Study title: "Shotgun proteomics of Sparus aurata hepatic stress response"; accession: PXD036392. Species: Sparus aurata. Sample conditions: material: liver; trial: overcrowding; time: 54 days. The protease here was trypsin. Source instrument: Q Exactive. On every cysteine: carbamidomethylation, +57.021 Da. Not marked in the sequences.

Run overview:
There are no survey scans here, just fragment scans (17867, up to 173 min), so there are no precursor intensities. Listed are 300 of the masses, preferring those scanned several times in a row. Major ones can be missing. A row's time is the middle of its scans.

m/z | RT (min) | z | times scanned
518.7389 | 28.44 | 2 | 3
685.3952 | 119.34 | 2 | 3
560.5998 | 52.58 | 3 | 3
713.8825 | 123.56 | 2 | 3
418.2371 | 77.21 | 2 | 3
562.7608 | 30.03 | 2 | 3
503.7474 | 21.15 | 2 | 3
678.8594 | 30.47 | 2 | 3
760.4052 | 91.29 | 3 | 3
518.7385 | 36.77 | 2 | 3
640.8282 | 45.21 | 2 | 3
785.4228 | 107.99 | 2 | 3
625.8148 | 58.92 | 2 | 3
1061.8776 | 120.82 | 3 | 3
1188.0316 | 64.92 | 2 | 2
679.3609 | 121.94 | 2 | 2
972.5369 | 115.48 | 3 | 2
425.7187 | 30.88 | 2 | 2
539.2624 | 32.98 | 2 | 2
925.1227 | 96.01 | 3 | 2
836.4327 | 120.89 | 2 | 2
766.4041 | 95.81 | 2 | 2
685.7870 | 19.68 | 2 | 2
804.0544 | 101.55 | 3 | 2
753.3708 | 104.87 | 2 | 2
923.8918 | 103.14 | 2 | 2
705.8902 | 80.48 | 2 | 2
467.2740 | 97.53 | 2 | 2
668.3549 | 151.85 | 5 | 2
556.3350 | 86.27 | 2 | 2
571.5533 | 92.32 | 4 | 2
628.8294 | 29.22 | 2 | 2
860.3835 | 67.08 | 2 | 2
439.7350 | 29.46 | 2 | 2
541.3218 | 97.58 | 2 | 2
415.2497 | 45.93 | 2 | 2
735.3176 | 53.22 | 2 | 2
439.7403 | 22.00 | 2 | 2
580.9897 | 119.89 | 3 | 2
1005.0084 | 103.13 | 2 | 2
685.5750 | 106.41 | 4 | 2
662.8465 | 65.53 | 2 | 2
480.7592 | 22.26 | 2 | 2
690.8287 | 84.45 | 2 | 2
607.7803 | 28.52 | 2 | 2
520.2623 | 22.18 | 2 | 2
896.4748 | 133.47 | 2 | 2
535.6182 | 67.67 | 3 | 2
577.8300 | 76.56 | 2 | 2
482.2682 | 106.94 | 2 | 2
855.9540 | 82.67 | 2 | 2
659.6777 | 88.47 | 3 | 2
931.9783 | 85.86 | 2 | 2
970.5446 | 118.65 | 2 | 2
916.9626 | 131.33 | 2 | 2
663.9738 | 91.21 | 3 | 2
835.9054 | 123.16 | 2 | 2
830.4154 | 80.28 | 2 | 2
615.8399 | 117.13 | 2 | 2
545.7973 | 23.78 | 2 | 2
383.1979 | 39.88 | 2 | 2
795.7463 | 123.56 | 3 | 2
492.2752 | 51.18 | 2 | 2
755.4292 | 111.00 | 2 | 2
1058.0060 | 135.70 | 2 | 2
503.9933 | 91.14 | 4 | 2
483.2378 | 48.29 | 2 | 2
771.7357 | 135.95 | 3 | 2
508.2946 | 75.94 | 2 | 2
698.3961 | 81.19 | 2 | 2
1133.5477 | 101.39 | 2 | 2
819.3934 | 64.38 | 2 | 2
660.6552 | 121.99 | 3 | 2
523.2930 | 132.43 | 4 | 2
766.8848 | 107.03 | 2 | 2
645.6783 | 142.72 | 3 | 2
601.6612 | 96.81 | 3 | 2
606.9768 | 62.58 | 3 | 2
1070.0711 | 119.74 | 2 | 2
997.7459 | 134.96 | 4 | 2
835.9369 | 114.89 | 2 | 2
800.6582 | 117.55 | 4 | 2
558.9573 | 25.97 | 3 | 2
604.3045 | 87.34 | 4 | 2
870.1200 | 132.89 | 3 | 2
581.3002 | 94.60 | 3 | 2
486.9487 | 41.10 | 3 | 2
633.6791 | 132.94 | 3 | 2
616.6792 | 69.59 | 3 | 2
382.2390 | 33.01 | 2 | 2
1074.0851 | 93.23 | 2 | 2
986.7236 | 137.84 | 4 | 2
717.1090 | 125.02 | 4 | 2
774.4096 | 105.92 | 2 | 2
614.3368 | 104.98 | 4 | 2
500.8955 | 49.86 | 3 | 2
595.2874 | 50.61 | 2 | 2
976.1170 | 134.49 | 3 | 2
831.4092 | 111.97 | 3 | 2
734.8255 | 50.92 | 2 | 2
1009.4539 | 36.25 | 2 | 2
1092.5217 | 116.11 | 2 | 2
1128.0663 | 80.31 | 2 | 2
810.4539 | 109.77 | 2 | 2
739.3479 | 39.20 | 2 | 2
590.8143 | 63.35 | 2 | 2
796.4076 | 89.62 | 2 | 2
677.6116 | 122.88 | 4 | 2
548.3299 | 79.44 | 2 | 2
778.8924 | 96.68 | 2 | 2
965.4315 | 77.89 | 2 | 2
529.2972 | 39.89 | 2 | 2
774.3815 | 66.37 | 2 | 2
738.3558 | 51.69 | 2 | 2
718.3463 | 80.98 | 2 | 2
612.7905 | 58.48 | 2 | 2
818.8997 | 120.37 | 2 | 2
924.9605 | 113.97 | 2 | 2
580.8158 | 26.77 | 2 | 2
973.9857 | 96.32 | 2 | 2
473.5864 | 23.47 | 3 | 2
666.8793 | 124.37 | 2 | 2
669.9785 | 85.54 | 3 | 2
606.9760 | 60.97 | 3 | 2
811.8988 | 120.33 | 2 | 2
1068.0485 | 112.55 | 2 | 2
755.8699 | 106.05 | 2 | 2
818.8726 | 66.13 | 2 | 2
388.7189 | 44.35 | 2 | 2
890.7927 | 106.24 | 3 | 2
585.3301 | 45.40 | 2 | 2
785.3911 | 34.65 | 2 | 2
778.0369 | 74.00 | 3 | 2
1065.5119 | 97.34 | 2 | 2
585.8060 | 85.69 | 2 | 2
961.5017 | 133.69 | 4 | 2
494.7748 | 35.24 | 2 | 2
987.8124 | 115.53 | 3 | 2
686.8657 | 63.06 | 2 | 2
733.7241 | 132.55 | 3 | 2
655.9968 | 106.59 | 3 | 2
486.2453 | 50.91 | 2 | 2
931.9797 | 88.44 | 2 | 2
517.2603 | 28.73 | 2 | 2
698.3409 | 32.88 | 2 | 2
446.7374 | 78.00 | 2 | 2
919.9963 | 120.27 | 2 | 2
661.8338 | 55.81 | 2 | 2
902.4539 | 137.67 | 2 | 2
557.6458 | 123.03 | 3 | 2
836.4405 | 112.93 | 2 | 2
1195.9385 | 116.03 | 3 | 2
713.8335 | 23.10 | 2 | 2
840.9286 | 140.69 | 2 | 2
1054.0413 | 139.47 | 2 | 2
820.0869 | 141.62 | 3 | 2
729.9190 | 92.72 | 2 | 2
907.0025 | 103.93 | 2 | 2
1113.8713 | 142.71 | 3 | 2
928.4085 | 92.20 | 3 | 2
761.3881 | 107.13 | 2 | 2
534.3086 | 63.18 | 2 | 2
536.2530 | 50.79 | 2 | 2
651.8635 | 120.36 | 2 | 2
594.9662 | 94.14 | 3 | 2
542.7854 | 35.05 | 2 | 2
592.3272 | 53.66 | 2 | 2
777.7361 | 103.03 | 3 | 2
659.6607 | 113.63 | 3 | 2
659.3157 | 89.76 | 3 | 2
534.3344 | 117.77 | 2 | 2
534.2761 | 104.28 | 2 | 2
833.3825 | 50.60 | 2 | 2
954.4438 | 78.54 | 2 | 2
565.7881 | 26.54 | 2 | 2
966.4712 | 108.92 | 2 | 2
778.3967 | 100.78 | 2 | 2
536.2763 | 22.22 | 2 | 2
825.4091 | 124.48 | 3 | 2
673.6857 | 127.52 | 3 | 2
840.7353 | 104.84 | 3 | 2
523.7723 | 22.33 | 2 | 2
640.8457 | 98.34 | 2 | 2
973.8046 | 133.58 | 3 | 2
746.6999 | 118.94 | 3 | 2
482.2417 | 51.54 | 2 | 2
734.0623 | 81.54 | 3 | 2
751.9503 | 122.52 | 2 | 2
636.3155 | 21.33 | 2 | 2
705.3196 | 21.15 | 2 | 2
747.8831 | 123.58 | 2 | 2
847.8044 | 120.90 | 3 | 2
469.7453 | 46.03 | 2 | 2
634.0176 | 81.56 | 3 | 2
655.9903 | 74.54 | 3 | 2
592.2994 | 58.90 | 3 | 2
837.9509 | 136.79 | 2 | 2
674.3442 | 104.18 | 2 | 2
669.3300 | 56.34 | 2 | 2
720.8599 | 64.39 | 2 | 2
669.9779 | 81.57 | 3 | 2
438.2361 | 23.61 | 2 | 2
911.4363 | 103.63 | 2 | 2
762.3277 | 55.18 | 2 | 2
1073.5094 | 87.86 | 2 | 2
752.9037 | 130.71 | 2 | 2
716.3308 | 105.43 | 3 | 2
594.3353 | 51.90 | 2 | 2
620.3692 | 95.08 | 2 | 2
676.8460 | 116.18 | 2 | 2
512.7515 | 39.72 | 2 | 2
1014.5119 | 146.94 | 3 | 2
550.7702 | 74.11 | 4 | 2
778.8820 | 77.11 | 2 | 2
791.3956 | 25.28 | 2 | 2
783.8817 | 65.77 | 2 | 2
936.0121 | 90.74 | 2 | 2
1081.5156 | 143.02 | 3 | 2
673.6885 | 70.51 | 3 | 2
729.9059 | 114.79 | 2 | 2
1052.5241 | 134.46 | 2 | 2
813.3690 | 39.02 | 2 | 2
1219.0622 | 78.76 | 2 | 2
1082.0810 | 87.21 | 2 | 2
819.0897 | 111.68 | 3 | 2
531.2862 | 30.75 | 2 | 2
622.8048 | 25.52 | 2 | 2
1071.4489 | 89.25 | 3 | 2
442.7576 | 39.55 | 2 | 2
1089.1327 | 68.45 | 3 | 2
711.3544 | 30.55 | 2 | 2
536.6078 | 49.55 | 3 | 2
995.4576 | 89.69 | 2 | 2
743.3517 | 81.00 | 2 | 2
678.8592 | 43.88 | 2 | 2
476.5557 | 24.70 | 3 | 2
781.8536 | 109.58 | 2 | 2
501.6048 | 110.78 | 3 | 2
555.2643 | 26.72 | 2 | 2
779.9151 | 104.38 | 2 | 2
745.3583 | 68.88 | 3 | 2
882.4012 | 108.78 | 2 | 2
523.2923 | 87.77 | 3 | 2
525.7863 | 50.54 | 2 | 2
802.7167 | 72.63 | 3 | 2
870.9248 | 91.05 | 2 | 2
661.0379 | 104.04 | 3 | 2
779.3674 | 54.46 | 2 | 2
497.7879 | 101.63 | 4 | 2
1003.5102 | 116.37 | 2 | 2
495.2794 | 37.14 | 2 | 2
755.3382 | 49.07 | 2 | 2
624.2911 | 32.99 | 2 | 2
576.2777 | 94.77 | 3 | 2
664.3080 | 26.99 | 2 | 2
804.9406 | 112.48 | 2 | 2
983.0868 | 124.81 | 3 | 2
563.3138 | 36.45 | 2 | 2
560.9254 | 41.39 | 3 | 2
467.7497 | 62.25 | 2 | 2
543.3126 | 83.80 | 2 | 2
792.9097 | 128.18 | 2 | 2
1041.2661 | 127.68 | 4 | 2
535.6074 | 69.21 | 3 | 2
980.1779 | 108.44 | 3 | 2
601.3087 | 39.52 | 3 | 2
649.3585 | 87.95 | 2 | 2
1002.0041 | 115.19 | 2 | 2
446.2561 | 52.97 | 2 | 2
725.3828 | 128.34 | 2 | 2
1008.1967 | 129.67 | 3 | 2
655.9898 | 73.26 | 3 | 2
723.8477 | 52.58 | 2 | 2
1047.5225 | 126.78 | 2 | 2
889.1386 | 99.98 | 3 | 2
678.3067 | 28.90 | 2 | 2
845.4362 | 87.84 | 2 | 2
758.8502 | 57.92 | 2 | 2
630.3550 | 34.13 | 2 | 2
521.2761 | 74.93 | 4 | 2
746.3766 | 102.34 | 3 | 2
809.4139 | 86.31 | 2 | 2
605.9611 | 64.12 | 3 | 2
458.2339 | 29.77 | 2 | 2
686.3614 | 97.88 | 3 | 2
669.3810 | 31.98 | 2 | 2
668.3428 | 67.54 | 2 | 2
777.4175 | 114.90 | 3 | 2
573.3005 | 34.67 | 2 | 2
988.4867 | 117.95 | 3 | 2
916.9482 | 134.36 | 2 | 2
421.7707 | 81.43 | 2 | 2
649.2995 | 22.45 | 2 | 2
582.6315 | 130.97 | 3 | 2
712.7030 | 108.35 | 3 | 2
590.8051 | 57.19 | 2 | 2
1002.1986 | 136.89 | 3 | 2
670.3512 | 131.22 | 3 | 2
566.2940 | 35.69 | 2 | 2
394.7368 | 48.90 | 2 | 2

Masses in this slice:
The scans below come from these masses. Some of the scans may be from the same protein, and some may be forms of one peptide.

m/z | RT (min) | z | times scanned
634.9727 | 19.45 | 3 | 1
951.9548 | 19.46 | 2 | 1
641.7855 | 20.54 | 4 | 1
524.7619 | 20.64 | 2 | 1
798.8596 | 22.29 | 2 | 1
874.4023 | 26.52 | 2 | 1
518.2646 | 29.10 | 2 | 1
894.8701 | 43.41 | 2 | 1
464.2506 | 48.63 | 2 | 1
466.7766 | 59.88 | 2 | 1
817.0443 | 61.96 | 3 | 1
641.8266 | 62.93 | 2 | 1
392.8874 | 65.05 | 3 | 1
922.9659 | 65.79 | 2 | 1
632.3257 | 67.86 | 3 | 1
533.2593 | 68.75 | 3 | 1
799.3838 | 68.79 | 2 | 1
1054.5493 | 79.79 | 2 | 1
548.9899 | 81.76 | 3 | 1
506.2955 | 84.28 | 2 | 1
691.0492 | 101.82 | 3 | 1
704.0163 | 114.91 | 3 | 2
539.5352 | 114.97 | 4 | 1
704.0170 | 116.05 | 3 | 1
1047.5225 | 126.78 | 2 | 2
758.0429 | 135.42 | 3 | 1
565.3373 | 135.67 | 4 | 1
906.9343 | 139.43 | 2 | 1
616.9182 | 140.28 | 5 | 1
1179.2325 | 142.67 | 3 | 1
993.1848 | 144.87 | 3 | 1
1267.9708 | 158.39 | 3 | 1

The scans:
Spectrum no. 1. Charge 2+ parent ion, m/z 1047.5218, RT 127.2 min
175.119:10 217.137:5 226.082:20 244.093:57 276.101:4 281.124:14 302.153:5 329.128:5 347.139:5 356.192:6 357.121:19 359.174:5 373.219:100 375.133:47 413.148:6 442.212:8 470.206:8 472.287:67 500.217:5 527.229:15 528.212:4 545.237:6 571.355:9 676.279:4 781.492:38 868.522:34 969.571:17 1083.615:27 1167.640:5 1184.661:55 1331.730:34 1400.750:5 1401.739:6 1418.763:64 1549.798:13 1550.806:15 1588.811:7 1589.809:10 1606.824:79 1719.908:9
Labelled peaks:
175.119,y1
226.082,b2-H2O
244.093,b2
276.101,int(GMS)
302.153,int(MIG)
347.139,a3
356.192,y3-NH3
357.121,b3-H2O
359.174,int(NMI)
373.219,y3
375.133,b3
470.206,b4-H2O
472.287,y4
527.229,b5-H2O
528.212,b5-NH3
545.237,b5
571.355,y5
676.279,b6
781.492,y7
868.522,y8
969.571,y9
1083.615,y10
1167.640,y11-NH3
1184.661,y11
1331.730,y12
1400.750,y13-H2O
1401.739,y13-NH3
1418.763,y13
1549.798,y14
1550.806,y14 isotope
1588.811,y15-H2O
1589.809,y15-NH3
1606.824,y15
1719.908,y16
Sequences that fit:
1. ENMIGMSFTNTSPLVVPTR | 99%

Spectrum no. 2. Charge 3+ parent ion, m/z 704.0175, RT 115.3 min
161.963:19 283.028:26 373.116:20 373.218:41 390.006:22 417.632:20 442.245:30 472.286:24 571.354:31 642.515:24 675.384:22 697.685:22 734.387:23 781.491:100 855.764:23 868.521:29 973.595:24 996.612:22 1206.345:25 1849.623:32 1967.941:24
Compared with scan 1, this peptide measures about 16.00 Da heavier. The peaks in common include that scan's y3, y4, y5, y7 and y8.
Labelled peaks:
373.116,b3-H2O
373.218,y3
472.286,y4
571.354,y5
781.491,y7
868.521,y8
Sequences that fit:
1. ENM[+15.9949]IGMSFTNTSPLVVPTR | 85%

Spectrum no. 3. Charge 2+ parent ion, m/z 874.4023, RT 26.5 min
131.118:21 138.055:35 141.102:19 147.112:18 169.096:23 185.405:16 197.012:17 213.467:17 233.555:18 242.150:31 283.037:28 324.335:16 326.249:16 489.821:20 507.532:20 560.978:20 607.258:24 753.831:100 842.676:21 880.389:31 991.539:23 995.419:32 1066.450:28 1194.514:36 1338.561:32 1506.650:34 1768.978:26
Labelled peaks:
141.102,int(PA-CO)
147.112,y1
169.096,int(PA)
242.150,b2
607.258,y5
753.831,y16^2
880.389,y8
995.419,y9
1066.450,y10
1194.514,y12
1338.561,y14
1506.650,y16
Sequences that fit:
1. LQPAGSGAADSSVSDEEK | 90%

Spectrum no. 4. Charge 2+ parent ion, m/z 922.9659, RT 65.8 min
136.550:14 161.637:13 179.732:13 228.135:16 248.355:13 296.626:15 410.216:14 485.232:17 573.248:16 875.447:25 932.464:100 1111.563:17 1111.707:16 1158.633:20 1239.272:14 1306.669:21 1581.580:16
Labelled peaks:
228.135,b2
485.232,b4
875.447,y9
932.464,y10
1158.633,y12
Sequences that fit:
1. VQQESDLIGPEGGSLTSK | 90%

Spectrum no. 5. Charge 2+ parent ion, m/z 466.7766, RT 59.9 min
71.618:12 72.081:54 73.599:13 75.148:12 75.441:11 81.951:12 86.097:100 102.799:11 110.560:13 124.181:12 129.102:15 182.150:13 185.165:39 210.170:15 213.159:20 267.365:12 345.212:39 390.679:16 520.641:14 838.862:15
Labelled peaks:
72.081,imm(V)
86.097,imm(L/I)
129.102,y1-H2O
185.165,a2
213.159,b2
345.212,y3
Sequences that fit:
1. LVEFVPTK | 90%

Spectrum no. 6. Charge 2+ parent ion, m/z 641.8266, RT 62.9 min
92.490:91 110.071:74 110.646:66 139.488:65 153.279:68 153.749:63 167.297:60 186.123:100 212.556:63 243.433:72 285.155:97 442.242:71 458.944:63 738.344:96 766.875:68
Labelled peaks:
186.123,a2
285.155,b3
738.344,y8
Sequences that fit:
1. NVAIFGATGM[+15.9949]TGK | 60%

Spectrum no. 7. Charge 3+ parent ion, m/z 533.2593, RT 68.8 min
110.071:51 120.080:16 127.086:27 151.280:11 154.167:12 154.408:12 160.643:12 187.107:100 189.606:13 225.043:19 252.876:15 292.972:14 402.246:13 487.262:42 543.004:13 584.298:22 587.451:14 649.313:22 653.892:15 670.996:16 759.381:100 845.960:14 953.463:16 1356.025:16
Labelled peaks:
110.071,imm(H)
187.107,a2
402.246,y4
584.298,y11^2
759.381,y7
953.463,y9
Sequences that fit:
1. DVSELTGHPEMLGGR | 90%

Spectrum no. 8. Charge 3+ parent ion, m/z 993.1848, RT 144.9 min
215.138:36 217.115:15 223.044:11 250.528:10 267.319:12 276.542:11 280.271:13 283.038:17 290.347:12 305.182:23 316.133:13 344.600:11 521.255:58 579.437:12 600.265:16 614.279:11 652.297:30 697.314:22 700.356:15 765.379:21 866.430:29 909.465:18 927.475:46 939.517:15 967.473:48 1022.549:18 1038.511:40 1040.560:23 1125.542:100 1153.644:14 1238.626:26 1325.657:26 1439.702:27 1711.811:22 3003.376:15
Labelled peaks:
215.138,b2
305.182,y3
521.255,y5
652.297,y6
697.314,b7-H2O
765.379,y7
866.430,y8
909.465,b9-H2O
927.475,b9
967.473,y9
1022.549,b10-H2O
1038.511,y10
1040.560,b10
1125.542,y11
1153.644,b11
1238.626,y12
1325.657,y13
1439.702,y14
1711.811,y17
Sequences that fit:
1. TLEGQDAVIIILGTNNSLSATTLMSEGTK | 99%

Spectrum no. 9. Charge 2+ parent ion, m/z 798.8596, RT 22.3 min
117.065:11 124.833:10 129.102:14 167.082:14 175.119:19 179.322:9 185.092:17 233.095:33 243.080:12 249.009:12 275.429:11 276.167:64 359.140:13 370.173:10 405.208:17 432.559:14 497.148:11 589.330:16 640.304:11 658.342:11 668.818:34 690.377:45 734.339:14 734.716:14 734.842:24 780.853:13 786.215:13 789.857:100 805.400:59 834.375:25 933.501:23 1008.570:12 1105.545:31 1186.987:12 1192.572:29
Labelled peaks:
175.119,y1
233.095,a2
243.080,b2-H2O
276.167,y2
405.208,y3
589.330,y5
640.304,y12^2
668.818,y13^2
690.377,y6
734.339,y14^2
734.842,y14^2 isotope
789.857,prec-H2O^2
805.400,y7
933.501,y8
1105.545,y10
1192.572,y11
Sequences that fit:
1. EMGSSGDKDTALETR | 99%

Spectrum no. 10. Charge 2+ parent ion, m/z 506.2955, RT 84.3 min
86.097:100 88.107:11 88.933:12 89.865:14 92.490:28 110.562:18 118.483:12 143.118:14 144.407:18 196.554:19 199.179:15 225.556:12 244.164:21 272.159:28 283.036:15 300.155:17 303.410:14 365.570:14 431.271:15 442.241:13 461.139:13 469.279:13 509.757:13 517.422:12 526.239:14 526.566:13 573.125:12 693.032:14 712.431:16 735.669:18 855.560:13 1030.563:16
Labelled peaks:
272.159,a3
300.155,b3
469.279,y5-H2O
712.431,y7
Sequences that fit:
1. TPTPKTPAAK | 60%

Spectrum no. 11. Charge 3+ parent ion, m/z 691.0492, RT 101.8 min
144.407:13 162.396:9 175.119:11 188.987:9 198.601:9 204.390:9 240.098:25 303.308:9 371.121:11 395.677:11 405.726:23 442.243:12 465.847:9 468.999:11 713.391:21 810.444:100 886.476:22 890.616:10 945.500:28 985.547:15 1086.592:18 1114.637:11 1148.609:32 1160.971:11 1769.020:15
Labelled peaks:
175.119,y1
405.726,y7^2
713.391,y6
810.444,y7
886.476,b7
985.547,b8
1086.592,y9
1148.609,b9
Sequences that fit:
1. EYRQPVLVYIPPQAELR | 90%

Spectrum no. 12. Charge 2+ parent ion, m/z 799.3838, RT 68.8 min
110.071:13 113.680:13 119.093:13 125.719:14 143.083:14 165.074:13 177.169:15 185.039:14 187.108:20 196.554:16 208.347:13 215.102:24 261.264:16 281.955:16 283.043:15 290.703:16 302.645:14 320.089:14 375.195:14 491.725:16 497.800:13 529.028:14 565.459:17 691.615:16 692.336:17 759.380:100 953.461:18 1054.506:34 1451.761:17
Labelled peaks:
110.071,imm(H)
187.108,a2
215.102,b2
692.336,y13^2
759.380,y7
953.461,y9
1054.506,y10
Sequences that fit:
1. DVSELTGHPEMLGGR | 90%

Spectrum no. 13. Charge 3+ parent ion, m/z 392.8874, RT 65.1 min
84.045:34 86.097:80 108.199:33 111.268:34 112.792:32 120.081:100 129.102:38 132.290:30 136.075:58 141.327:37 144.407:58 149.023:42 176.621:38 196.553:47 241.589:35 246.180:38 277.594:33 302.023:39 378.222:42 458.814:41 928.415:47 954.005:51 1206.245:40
Labelled peaks:
84.045,imm(E-H2O)
86.097,imm(L/I)
129.102,b2^2
246.180,y2
Sequences that fit:
1. KKEDLSETVK | 60%

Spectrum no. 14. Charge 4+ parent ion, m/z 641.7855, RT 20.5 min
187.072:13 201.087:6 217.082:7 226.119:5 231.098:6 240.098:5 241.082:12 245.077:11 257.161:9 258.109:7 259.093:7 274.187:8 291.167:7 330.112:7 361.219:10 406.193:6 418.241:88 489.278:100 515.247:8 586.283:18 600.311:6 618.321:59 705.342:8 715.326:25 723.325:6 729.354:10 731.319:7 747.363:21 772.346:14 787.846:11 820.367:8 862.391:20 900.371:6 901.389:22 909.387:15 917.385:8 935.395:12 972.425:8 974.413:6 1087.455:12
Labelled peaks:
187.072,int(EG)
201.087,int(EA)
217.082,int(DE-CO)
231.098,int(TE)
240.098,int(QE-H2O)
241.082,int(EE-H2O)
245.077,int(DE)
257.161,b2
258.109,int(QE)
259.093,int(EE)
274.187,y2
361.219,y3
418.241,y4
489.278,y5
515.247,b4
586.283,b5
600.311,y6-H2O
618.321,y6
715.326,b6
723.325,b13^2
729.354,y7-H2O
747.363,y7
772.346,b7
787.846,b14^2
862.391,y8
901.389,b8
909.387,b16^2
972.425,b9
1087.455,b10
Sequences that fit:
1. KQEEAEGEADKTEEQDEEAGSVR | 99%

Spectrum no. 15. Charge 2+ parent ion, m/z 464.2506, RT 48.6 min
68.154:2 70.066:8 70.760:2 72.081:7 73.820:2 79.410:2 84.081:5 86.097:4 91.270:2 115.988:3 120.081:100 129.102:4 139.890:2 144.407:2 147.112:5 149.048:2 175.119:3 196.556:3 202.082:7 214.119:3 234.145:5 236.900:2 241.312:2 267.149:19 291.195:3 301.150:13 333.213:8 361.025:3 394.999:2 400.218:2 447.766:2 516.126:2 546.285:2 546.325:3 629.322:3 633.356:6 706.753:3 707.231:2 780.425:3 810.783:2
Labelled peaks:
72.081,imm(V)
84.081,imm(K-NH3)
120.081,imm(F)
129.102,y1-H2O
147.112,y1
202.082,int(SN)
214.119,int(NV)
234.145,y2
267.149,a2
301.150,int(SNV)
333.213,y3
400.218,int(SNVV)
546.325,y5
633.356,y6
780.425,y7
Sequences that fit:
1. FFSNVVSK | 99%

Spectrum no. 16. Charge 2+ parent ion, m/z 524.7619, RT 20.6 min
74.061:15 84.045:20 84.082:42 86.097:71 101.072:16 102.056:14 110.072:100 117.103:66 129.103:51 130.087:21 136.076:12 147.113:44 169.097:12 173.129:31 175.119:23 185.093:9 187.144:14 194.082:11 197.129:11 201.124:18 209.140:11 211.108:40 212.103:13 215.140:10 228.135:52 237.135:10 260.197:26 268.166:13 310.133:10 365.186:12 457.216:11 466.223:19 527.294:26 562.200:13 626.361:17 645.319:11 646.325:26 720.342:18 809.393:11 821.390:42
Labelled peaks:
74.061,imm(T)
84.045,imm(E-H2O)
84.082,imm(K-NH3)
86.097,imm(L/I)
101.072,imm(Q)
102.056,imm(E)
129.103,y1-H2O
130.087,y1-NH3
147.113,y1
211.108,b2-NH3
228.135,b2
260.197,y2
466.223,y8-H2O^2
720.342,y6
821.390,y7
Sequences that fit:
1. VQTSDEEIK | 99%

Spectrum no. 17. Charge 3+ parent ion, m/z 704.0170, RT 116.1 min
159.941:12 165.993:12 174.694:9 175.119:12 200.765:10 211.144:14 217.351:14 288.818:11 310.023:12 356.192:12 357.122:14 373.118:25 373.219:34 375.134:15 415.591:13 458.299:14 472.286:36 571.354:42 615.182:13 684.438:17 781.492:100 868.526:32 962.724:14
Same precursor as scan 2. A modification may sit on another residue here, which would move the fragments between the two sites. Recurring here: that scan's y3, y4, y5, y7 and y8.
Labelled peaks:
175.119,y1
211.144,int(PL)
356.192,y3-NH3
357.122,b3-H2O
373.219,y3
375.134,b3
472.286,y4
571.354,y5
684.438,y6
781.492,y7
868.526,y8
Sequences that fit:
1. ENMIGM[+15.9949]SFTNTSPLVVPTR | 80%
2. ENM[+15.9949]IGMSFTNTSPLVVPTR | 10%
These differ only in where the modification sits.

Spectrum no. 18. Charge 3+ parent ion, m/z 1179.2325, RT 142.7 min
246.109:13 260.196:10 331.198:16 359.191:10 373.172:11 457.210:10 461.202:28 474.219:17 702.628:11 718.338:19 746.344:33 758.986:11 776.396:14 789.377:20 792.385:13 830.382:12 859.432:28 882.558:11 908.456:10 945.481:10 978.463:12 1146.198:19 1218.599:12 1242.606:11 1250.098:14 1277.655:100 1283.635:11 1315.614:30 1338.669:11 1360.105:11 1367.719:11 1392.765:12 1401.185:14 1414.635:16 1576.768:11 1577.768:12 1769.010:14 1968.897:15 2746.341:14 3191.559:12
Labelled peaks:
246.109,b3
260.196,y2
331.198,a4
359.191,b4
373.172,int(SGLD)
474.219,b5
718.338,b7-H2O
776.396,y7
789.377,b8-H2O
859.432,y8-CH4SO
1250.098,y22^2
1315.614,y23^2
1576.768,y14-CH4SO
1577.768,y14-CH4SO isotope
Sequences that fit:
1. TSGLDYVAVMPPHIADDLPLTENYM[+15.9949]AAENMLK | 30%
2. TSGLDYVAVM[+15.9949]PPHIADDLPLTENYMAAENMLK | 15%
3. TSGLDYVAVMPPHIADDLPLTENYMAAENM[+15.9949]LK | 10%
These differ only in where the modification sits.

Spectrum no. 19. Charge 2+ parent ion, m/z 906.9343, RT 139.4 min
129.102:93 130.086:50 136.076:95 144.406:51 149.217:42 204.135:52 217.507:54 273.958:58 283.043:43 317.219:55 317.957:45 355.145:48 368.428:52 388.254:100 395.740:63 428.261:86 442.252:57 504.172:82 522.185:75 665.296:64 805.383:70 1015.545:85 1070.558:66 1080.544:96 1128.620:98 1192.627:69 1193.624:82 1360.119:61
Labelled peaks:
129.102,y1-H2O
130.086,y1-NH3
204.135,y2
317.219,y3
388.254,y4
504.172,b5-H2O
522.185,b5
1015.545,y11-CH4SO
1128.620,y12-CH4SO
1192.627,y12
1193.624,y12 isotope
Sequences that fit:
1. DGDSFVLDM[+15.9949]ATSAVALGK | 90%

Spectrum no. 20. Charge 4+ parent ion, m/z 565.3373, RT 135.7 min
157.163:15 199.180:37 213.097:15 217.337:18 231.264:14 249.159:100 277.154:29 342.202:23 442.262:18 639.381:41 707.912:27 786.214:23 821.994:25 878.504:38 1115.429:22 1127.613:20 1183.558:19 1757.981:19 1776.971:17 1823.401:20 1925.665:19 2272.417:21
Labelled peaks:
249.159,a2
277.154,b2
342.202,int(ILD)
639.381,y11^2
707.912,y12^2
878.504,y15^2
1757.981,b15
Sequences that fit:
1. IYILDLLHPRPTPVELQIK | 90%

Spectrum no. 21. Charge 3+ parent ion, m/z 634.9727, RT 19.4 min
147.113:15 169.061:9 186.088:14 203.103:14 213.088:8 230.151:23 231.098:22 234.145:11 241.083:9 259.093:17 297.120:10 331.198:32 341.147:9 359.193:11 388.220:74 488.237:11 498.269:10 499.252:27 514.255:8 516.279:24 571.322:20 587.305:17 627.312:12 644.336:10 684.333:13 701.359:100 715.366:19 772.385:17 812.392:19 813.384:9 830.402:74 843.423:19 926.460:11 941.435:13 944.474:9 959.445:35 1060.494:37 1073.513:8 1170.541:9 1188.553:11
Labelled peaks:
147.113,y1
186.088,int(QG)
203.103,int(TE-CO)
213.088,int(TE-H2O)
230.151,b2
231.098,int(TE)
234.145,y2
241.083,int(EE-H2O)
259.093,int(EE)
331.198,y3
359.193,b3
388.220,y4
488.237,b4
498.269,y5-H2O
499.252,y5-NH3
516.279,y5
587.305,b5
627.312,y6-NH3
644.336,y6
684.333,y7-NH3
701.359,y7
715.366,b6
772.385,b7
812.392,y8-H2O
830.402,y8
843.423,b8
926.460,b9-H2O
941.435,y9-H2O
944.474,b9
959.445,y9
1060.494,y10
1073.513,b10
1170.541,y12-H2O
1188.553,y12
Sequences that fit:
1. TKEEVQGATEEGQQGPSK | 99%

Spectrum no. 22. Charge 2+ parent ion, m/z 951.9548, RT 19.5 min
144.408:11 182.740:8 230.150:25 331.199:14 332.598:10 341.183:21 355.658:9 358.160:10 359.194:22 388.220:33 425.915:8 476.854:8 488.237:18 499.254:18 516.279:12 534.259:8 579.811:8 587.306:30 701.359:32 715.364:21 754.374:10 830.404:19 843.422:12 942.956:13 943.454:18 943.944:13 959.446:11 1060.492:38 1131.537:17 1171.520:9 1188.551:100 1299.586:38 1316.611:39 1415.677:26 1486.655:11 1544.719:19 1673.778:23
Same neutral mass as scan 21, in a different charge state and at about the same time. Recurring here: that scan's y3, y4, y5, y7, y8, y9, y10 and y12.
Labelled peaks:
230.150,b2
331.199,y3
341.183,b3-H2O
358.160,int(EEV)
359.194,b3
388.220,y4
488.237,b4
499.254,y5-NH3
516.279,y5
587.306,b5
701.359,y7
715.364,b6
754.374,b7-H2O
830.404,y8
843.422,b8
942.956,prec-H2O^2
943.454,prec-H2O^2 isotope
959.446,y9
1060.492,y10
1131.537,y11
1171.520,y12-NH3
1188.551,y12
1299.586,y13-NH3
1316.611,y13
1415.677,y14
1544.719,y15
1673.778,y16
Sequences that fit:
1. TKEEVQGATEEGQQGPSK | 99%

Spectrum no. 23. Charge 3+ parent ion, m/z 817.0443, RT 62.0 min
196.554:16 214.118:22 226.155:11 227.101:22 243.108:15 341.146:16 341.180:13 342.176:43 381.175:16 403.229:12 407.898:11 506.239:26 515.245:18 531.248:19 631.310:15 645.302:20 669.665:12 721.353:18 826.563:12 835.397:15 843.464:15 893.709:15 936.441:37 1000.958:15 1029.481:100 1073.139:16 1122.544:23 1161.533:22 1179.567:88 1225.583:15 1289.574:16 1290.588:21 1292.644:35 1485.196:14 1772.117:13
Labelled peaks:
226.155,b2
341.146,int(PQD)
341.180,b3
381.175,int(PGPE)
403.229,y4
506.239,y10-H2O^2
515.245,y10^2
531.248,b10^2
645.302,b12^2
721.353,b7
1029.481,y10
1289.574,y12
1290.588,y12 isotope
Sequences that fit:
1. PKDPGPEPQDVEMPEEEAANAAK | 90%

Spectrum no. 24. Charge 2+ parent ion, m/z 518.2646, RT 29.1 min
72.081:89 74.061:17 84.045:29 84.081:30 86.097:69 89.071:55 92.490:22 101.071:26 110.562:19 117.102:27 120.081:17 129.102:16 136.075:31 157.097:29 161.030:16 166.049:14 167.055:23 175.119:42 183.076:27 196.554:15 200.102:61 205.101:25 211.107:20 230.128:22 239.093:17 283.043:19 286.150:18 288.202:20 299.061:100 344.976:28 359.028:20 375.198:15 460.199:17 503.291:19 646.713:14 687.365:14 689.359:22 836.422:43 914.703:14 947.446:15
Labelled peaks:
72.081,imm(V)
74.061,imm(T)
84.045,imm(Q-NH3)
101.071,imm(Q)
120.081,imm(F)
175.119,y1
183.076,b2-NH3
200.102,b2
286.150,y2-NH3
503.291,y4
689.359,y6
836.422,y7
947.446,y8-NH3
Sequences that fit:
1. AQFADTVQR | 98%

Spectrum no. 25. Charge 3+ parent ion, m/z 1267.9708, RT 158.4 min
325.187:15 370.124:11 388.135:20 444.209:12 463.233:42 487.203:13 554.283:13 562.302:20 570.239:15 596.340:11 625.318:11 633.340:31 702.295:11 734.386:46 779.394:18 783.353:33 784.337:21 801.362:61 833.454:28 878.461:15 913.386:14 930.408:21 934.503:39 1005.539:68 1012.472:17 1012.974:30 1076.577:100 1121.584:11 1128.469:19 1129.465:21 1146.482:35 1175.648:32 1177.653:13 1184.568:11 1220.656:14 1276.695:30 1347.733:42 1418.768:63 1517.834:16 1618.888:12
Labelled peaks:
370.124,b3-H2O
388.135,b3
444.209,int(EVTN)
463.233,y4
487.203,b4
554.283,int(PEVEV)
562.302,y5
570.239,b5-H2O
625.318,int(PEVEVA)
633.340,y6
702.295,b6
734.386,y7
783.353,b7-H2O
784.337,b7-NH3
801.362,b7
833.454,y8
913.386,b8-NH3
930.408,b8
934.503,y9
1005.539,y10
1076.577,y11
1128.469,b10-H2O
1129.465,b10-H2O isotope
1146.482,b10
1175.648,y12
1276.695,y13
1347.733,y14
1418.768,y15
1517.834,y16
1618.888,y17
Sequences that fit:
1. EEEVTNVESEPEVEVAATVAATVAATVAATVTAVNMAK | 99%

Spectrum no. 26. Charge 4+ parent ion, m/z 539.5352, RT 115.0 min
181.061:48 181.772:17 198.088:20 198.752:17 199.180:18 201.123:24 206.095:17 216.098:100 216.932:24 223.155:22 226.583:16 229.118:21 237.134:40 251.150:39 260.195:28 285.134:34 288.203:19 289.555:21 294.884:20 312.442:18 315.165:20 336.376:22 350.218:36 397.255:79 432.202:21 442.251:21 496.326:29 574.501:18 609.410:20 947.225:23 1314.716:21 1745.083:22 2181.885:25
Labelled peaks:
198.088,b2-H2O
216.098,b2
260.195,y2
315.165,b3
350.218,int(LVH)
397.255,y3
432.202,int(FHF)
496.326,y4
609.410,y5
1314.716,y11
Sequences that fit:
1. SQVEIFHFVQDDTLVHLK | 90%

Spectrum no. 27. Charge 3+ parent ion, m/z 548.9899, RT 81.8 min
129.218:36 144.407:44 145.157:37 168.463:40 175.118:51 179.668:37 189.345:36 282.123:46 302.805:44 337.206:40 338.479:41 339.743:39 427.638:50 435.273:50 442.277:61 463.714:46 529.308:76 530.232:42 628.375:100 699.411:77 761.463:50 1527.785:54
Labelled peaks:
175.118,y1
435.273,b4
442.277,y4
529.308,y5
628.375,y6
699.411,y7
761.463,b7
Sequences that fit:
1. ALHILVNNAAVSGLPR | 90%

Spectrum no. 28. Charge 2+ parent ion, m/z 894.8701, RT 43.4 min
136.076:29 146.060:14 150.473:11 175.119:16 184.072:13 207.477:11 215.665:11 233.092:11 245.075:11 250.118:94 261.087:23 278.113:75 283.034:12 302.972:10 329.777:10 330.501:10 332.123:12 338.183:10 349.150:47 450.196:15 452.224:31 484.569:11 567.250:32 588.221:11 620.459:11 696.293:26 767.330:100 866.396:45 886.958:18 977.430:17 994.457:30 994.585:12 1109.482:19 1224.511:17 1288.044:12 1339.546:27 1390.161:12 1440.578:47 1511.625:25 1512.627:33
Labelled peaks:
136.076,imm(Y)
175.119,y1
245.075,int(ED)
250.118,a2
261.087,b2-NH3
278.113,b2
332.123,b3-NH3
338.183,y2
349.150,b3
450.196,b4
452.224,y3
567.250,y4
696.293,y5
767.330,y6
866.396,y7
977.430,y8-NH3
994.457,y8
1109.482,y9
1224.511,y10
1339.546,y11
1440.578,y12
1511.625,y13
1512.627,y13 isotope
Sequences that fit:
1. NYATDDDQVAEDNYR | 99%

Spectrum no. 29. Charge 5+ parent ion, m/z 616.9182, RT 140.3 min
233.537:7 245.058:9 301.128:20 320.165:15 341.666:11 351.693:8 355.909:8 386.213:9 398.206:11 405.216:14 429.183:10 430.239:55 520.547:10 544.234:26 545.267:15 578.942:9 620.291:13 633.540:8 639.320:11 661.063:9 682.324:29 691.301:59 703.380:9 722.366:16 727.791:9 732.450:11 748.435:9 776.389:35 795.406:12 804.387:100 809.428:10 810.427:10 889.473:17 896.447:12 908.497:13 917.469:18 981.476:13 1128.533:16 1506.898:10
Labelled peaks:
301.128,int(YH)
341.666,y6^2
398.206,y7^2
429.183,int(YHQ)
430.239,y4
544.234,b4
545.267,y5
620.291,y11-NH3^2
639.320,int(PIYHQ)
682.324,y6
691.301,b5
776.389,a6
795.406,y7
804.387,b6
889.473,a7
917.469,b7
981.476,y9
1128.533,y10
Sequences that fit:
1. EREEFLLPIYHQVAVQFADLHDTPGR | 90%

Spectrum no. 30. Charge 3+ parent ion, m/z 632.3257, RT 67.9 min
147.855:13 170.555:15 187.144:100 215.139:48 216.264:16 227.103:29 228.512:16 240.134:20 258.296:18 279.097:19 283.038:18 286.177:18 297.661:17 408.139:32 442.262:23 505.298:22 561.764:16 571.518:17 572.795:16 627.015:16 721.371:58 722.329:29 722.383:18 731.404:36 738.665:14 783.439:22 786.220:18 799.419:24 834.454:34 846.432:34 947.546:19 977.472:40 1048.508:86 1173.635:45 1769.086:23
Labelled peaks:
408.139,int(YDE)
505.298,y4
721.371,y6
722.329,b6
834.454,y7
947.546,y8
1173.635,y10
Sequences that fit:
1. SKYDEVPELLSETEKK | 90%

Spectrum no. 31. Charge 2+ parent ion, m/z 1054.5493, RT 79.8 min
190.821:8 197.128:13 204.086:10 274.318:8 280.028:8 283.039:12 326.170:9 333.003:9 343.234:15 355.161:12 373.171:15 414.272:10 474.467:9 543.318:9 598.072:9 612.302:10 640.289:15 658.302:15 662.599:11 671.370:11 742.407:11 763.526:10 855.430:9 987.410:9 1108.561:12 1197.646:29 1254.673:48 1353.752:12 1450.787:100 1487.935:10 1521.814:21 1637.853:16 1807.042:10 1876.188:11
Labelled peaks:
197.128,int(PV)
343.234,y3
355.161,b4-H2O
373.171,b4
414.272,y4
543.318,y5
640.289,b7-H2O
658.302,b7
671.370,y6
742.407,y7
1197.646,y12
1254.673,y13
1353.752,y14
1450.787,y15
1521.814,y16
Sequences that fit:
1. VGDTVDAPVGPSSIAAQEAPVK | 99%

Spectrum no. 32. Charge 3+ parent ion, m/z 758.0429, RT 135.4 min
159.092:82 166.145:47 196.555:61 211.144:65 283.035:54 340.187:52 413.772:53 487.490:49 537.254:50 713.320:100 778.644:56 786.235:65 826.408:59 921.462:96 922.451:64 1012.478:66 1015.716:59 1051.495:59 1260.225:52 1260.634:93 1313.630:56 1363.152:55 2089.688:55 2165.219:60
Labelled peaks:
159.092,imm(W)
340.187,int(PLE)
713.320,b7
826.408,b8
921.462,y8
1012.478,b9
1260.634,y11
Sequences that fit:
1. DRTGPADIWPLEPVSGGWYR | 60%

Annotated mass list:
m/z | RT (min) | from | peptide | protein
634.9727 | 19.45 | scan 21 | TKEEVQGATEEGQQGPSK | DARS1
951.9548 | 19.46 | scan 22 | TKEEVQGATEEGQQGPSK | DARS1
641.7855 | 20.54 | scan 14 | KQEEAEGEADKTEEQDEEAGSVR | UFL1
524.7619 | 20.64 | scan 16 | VQTSDEEIK | Epoxide hydrolase 1 (A0A671YVR0)
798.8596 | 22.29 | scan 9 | EMGSSGDKDTALETR | ATIC
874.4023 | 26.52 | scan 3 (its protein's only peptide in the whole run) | LQPAGSGAADSSVSDEEK | BIRC6 (rests on one peptide)
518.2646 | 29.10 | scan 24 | AQFADTVQR | UFL1
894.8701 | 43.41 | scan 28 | NYATDDDQVAEDNYR | si:ch211-122f10.4
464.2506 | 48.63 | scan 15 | FFSNVVSK | ATIC
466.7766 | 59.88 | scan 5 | LVEFVPTK | ACACA
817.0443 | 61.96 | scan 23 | PKDPGPEPQDVEMPEEEAANAAK | PSMD3
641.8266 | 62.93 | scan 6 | NVAIFGATGM[+15.9949]TGK (uncertain) | BLVRB, if the peptide is right
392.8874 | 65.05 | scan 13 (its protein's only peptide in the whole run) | KKEDLSETVK (uncertain) | FILIP1, if the peptide is right (rests on one peptide)
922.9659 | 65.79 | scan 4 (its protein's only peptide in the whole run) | VQQESDLIGPEGGSLTSK | ANK1 (rests on one peptide)
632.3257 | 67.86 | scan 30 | SKYDEVPELLSETEKK | ATIC
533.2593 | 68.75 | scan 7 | DVSELTGHPEMLGGR | ATIC
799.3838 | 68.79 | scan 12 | DVSELTGHPEMLGGR | ATIC
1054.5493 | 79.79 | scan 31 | VGDTVDAPVGPSSIAAQEAPVK | EIF4G1
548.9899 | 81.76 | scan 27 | ALHILVNNAAVSGLPR | Zgc:64106 (A0A671U413)
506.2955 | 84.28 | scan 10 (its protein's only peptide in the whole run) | TPTPKTPAAK (uncertain) | TAF3, if the peptide is right (rests on one peptide)
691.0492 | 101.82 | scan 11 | EYRQPVLVYIPPQAELR | ACACA
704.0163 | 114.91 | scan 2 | ENM[+15.9949]IGMSFTNTSPLVVPTR | Uncharacterized oxidoreductase YjmC-like (A0A671UD72)
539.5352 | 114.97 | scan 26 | SQVEIFHFVQDDTLVHLK | Paraoxonase (A0A671TVX3)
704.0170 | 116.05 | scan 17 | ENMIGM[+15.9949]SFTNTSPLVVPTR (site uncertain) | Uncharacterized oxidoreductase YjmC-like (A0A671UD72)
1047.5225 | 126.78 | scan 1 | ENMIGMSFTNTSPLVVPTR | Uncharacterized oxidoreductase YjmC-like (A0A671UD72)
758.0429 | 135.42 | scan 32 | DRTGPADIWPLEPVSGGWYR (uncertain) | N-acylethanolamine-hydrolyzing acid amidase (A0A671X4U9), if the peptide is right
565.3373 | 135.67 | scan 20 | IYILDLLHPRPTPVELQIK | Paraoxonase (A0A671TVX3)
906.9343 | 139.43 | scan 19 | DGDSFVLDM[+15.9949]ATSAVALGK | Uncharacterized oxidoreductase YjmC-like (A0A671UD72)
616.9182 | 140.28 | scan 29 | EREEFLLPIYHQVAVQFADLHDTPGR | ACACA
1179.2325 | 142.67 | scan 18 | TSGLDYVAVMPPHIADDLPLTENYM[+15.9949]AAENMLK (only a guess) | BLVRB, if the peptide is right
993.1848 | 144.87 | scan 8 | TLEGQDAVIIILGTNNSLSATTLMSEGTK | BLVRB
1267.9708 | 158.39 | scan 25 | EEEVTNVESEPEVEVAATVAATVAATVAATVTAVNMAK | EIF4G1

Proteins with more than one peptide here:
- Scans 1, 2, 17 and 19: 2 peptides of Uncharacterized oxidoreductase YjmC-like (LOC115587339, A0A671UD72). These scans cover residues 133-151 and 170-187 of its 362 residues.
- Scans 5, 11 and 29: 3 peptides of acetyl-CoA carboxylase (ACACA, A0A671USZ3). These scans cover residues 1899-1906, 2050-2066 and 2147-2172 of its 2324 residues.
- Scans 7, 9, 12, 15 and 30: 4 peptides of Bifunctional purine biosynthesis protein ATIC (ATIC, A0A671WYC6). These scans cover residues 50-64, 157-171, 399-406 and 509-524 of its 591 residues.
- Scans 14 and 24: 2 peptides of E3 UFM1-protein ligase 1 (UFL1, A0A671U920). These scans cover residues 18-26 and 751-773 of its 798 residues.
- Scans 20 and 26: 2 peptides of Paraoxonase (LOC115567495, A0A671TVX3). These scans cover residues 86-104 and 140-157 of its 356 residues.
- Scans 25 and 31: 2 peptides of Eukaryotic translation initiation factor 4 gamma, 1a (EIF4G1, A0A671UT41). These scans cover residues 398-419 and 450-487 of its 1791 residues.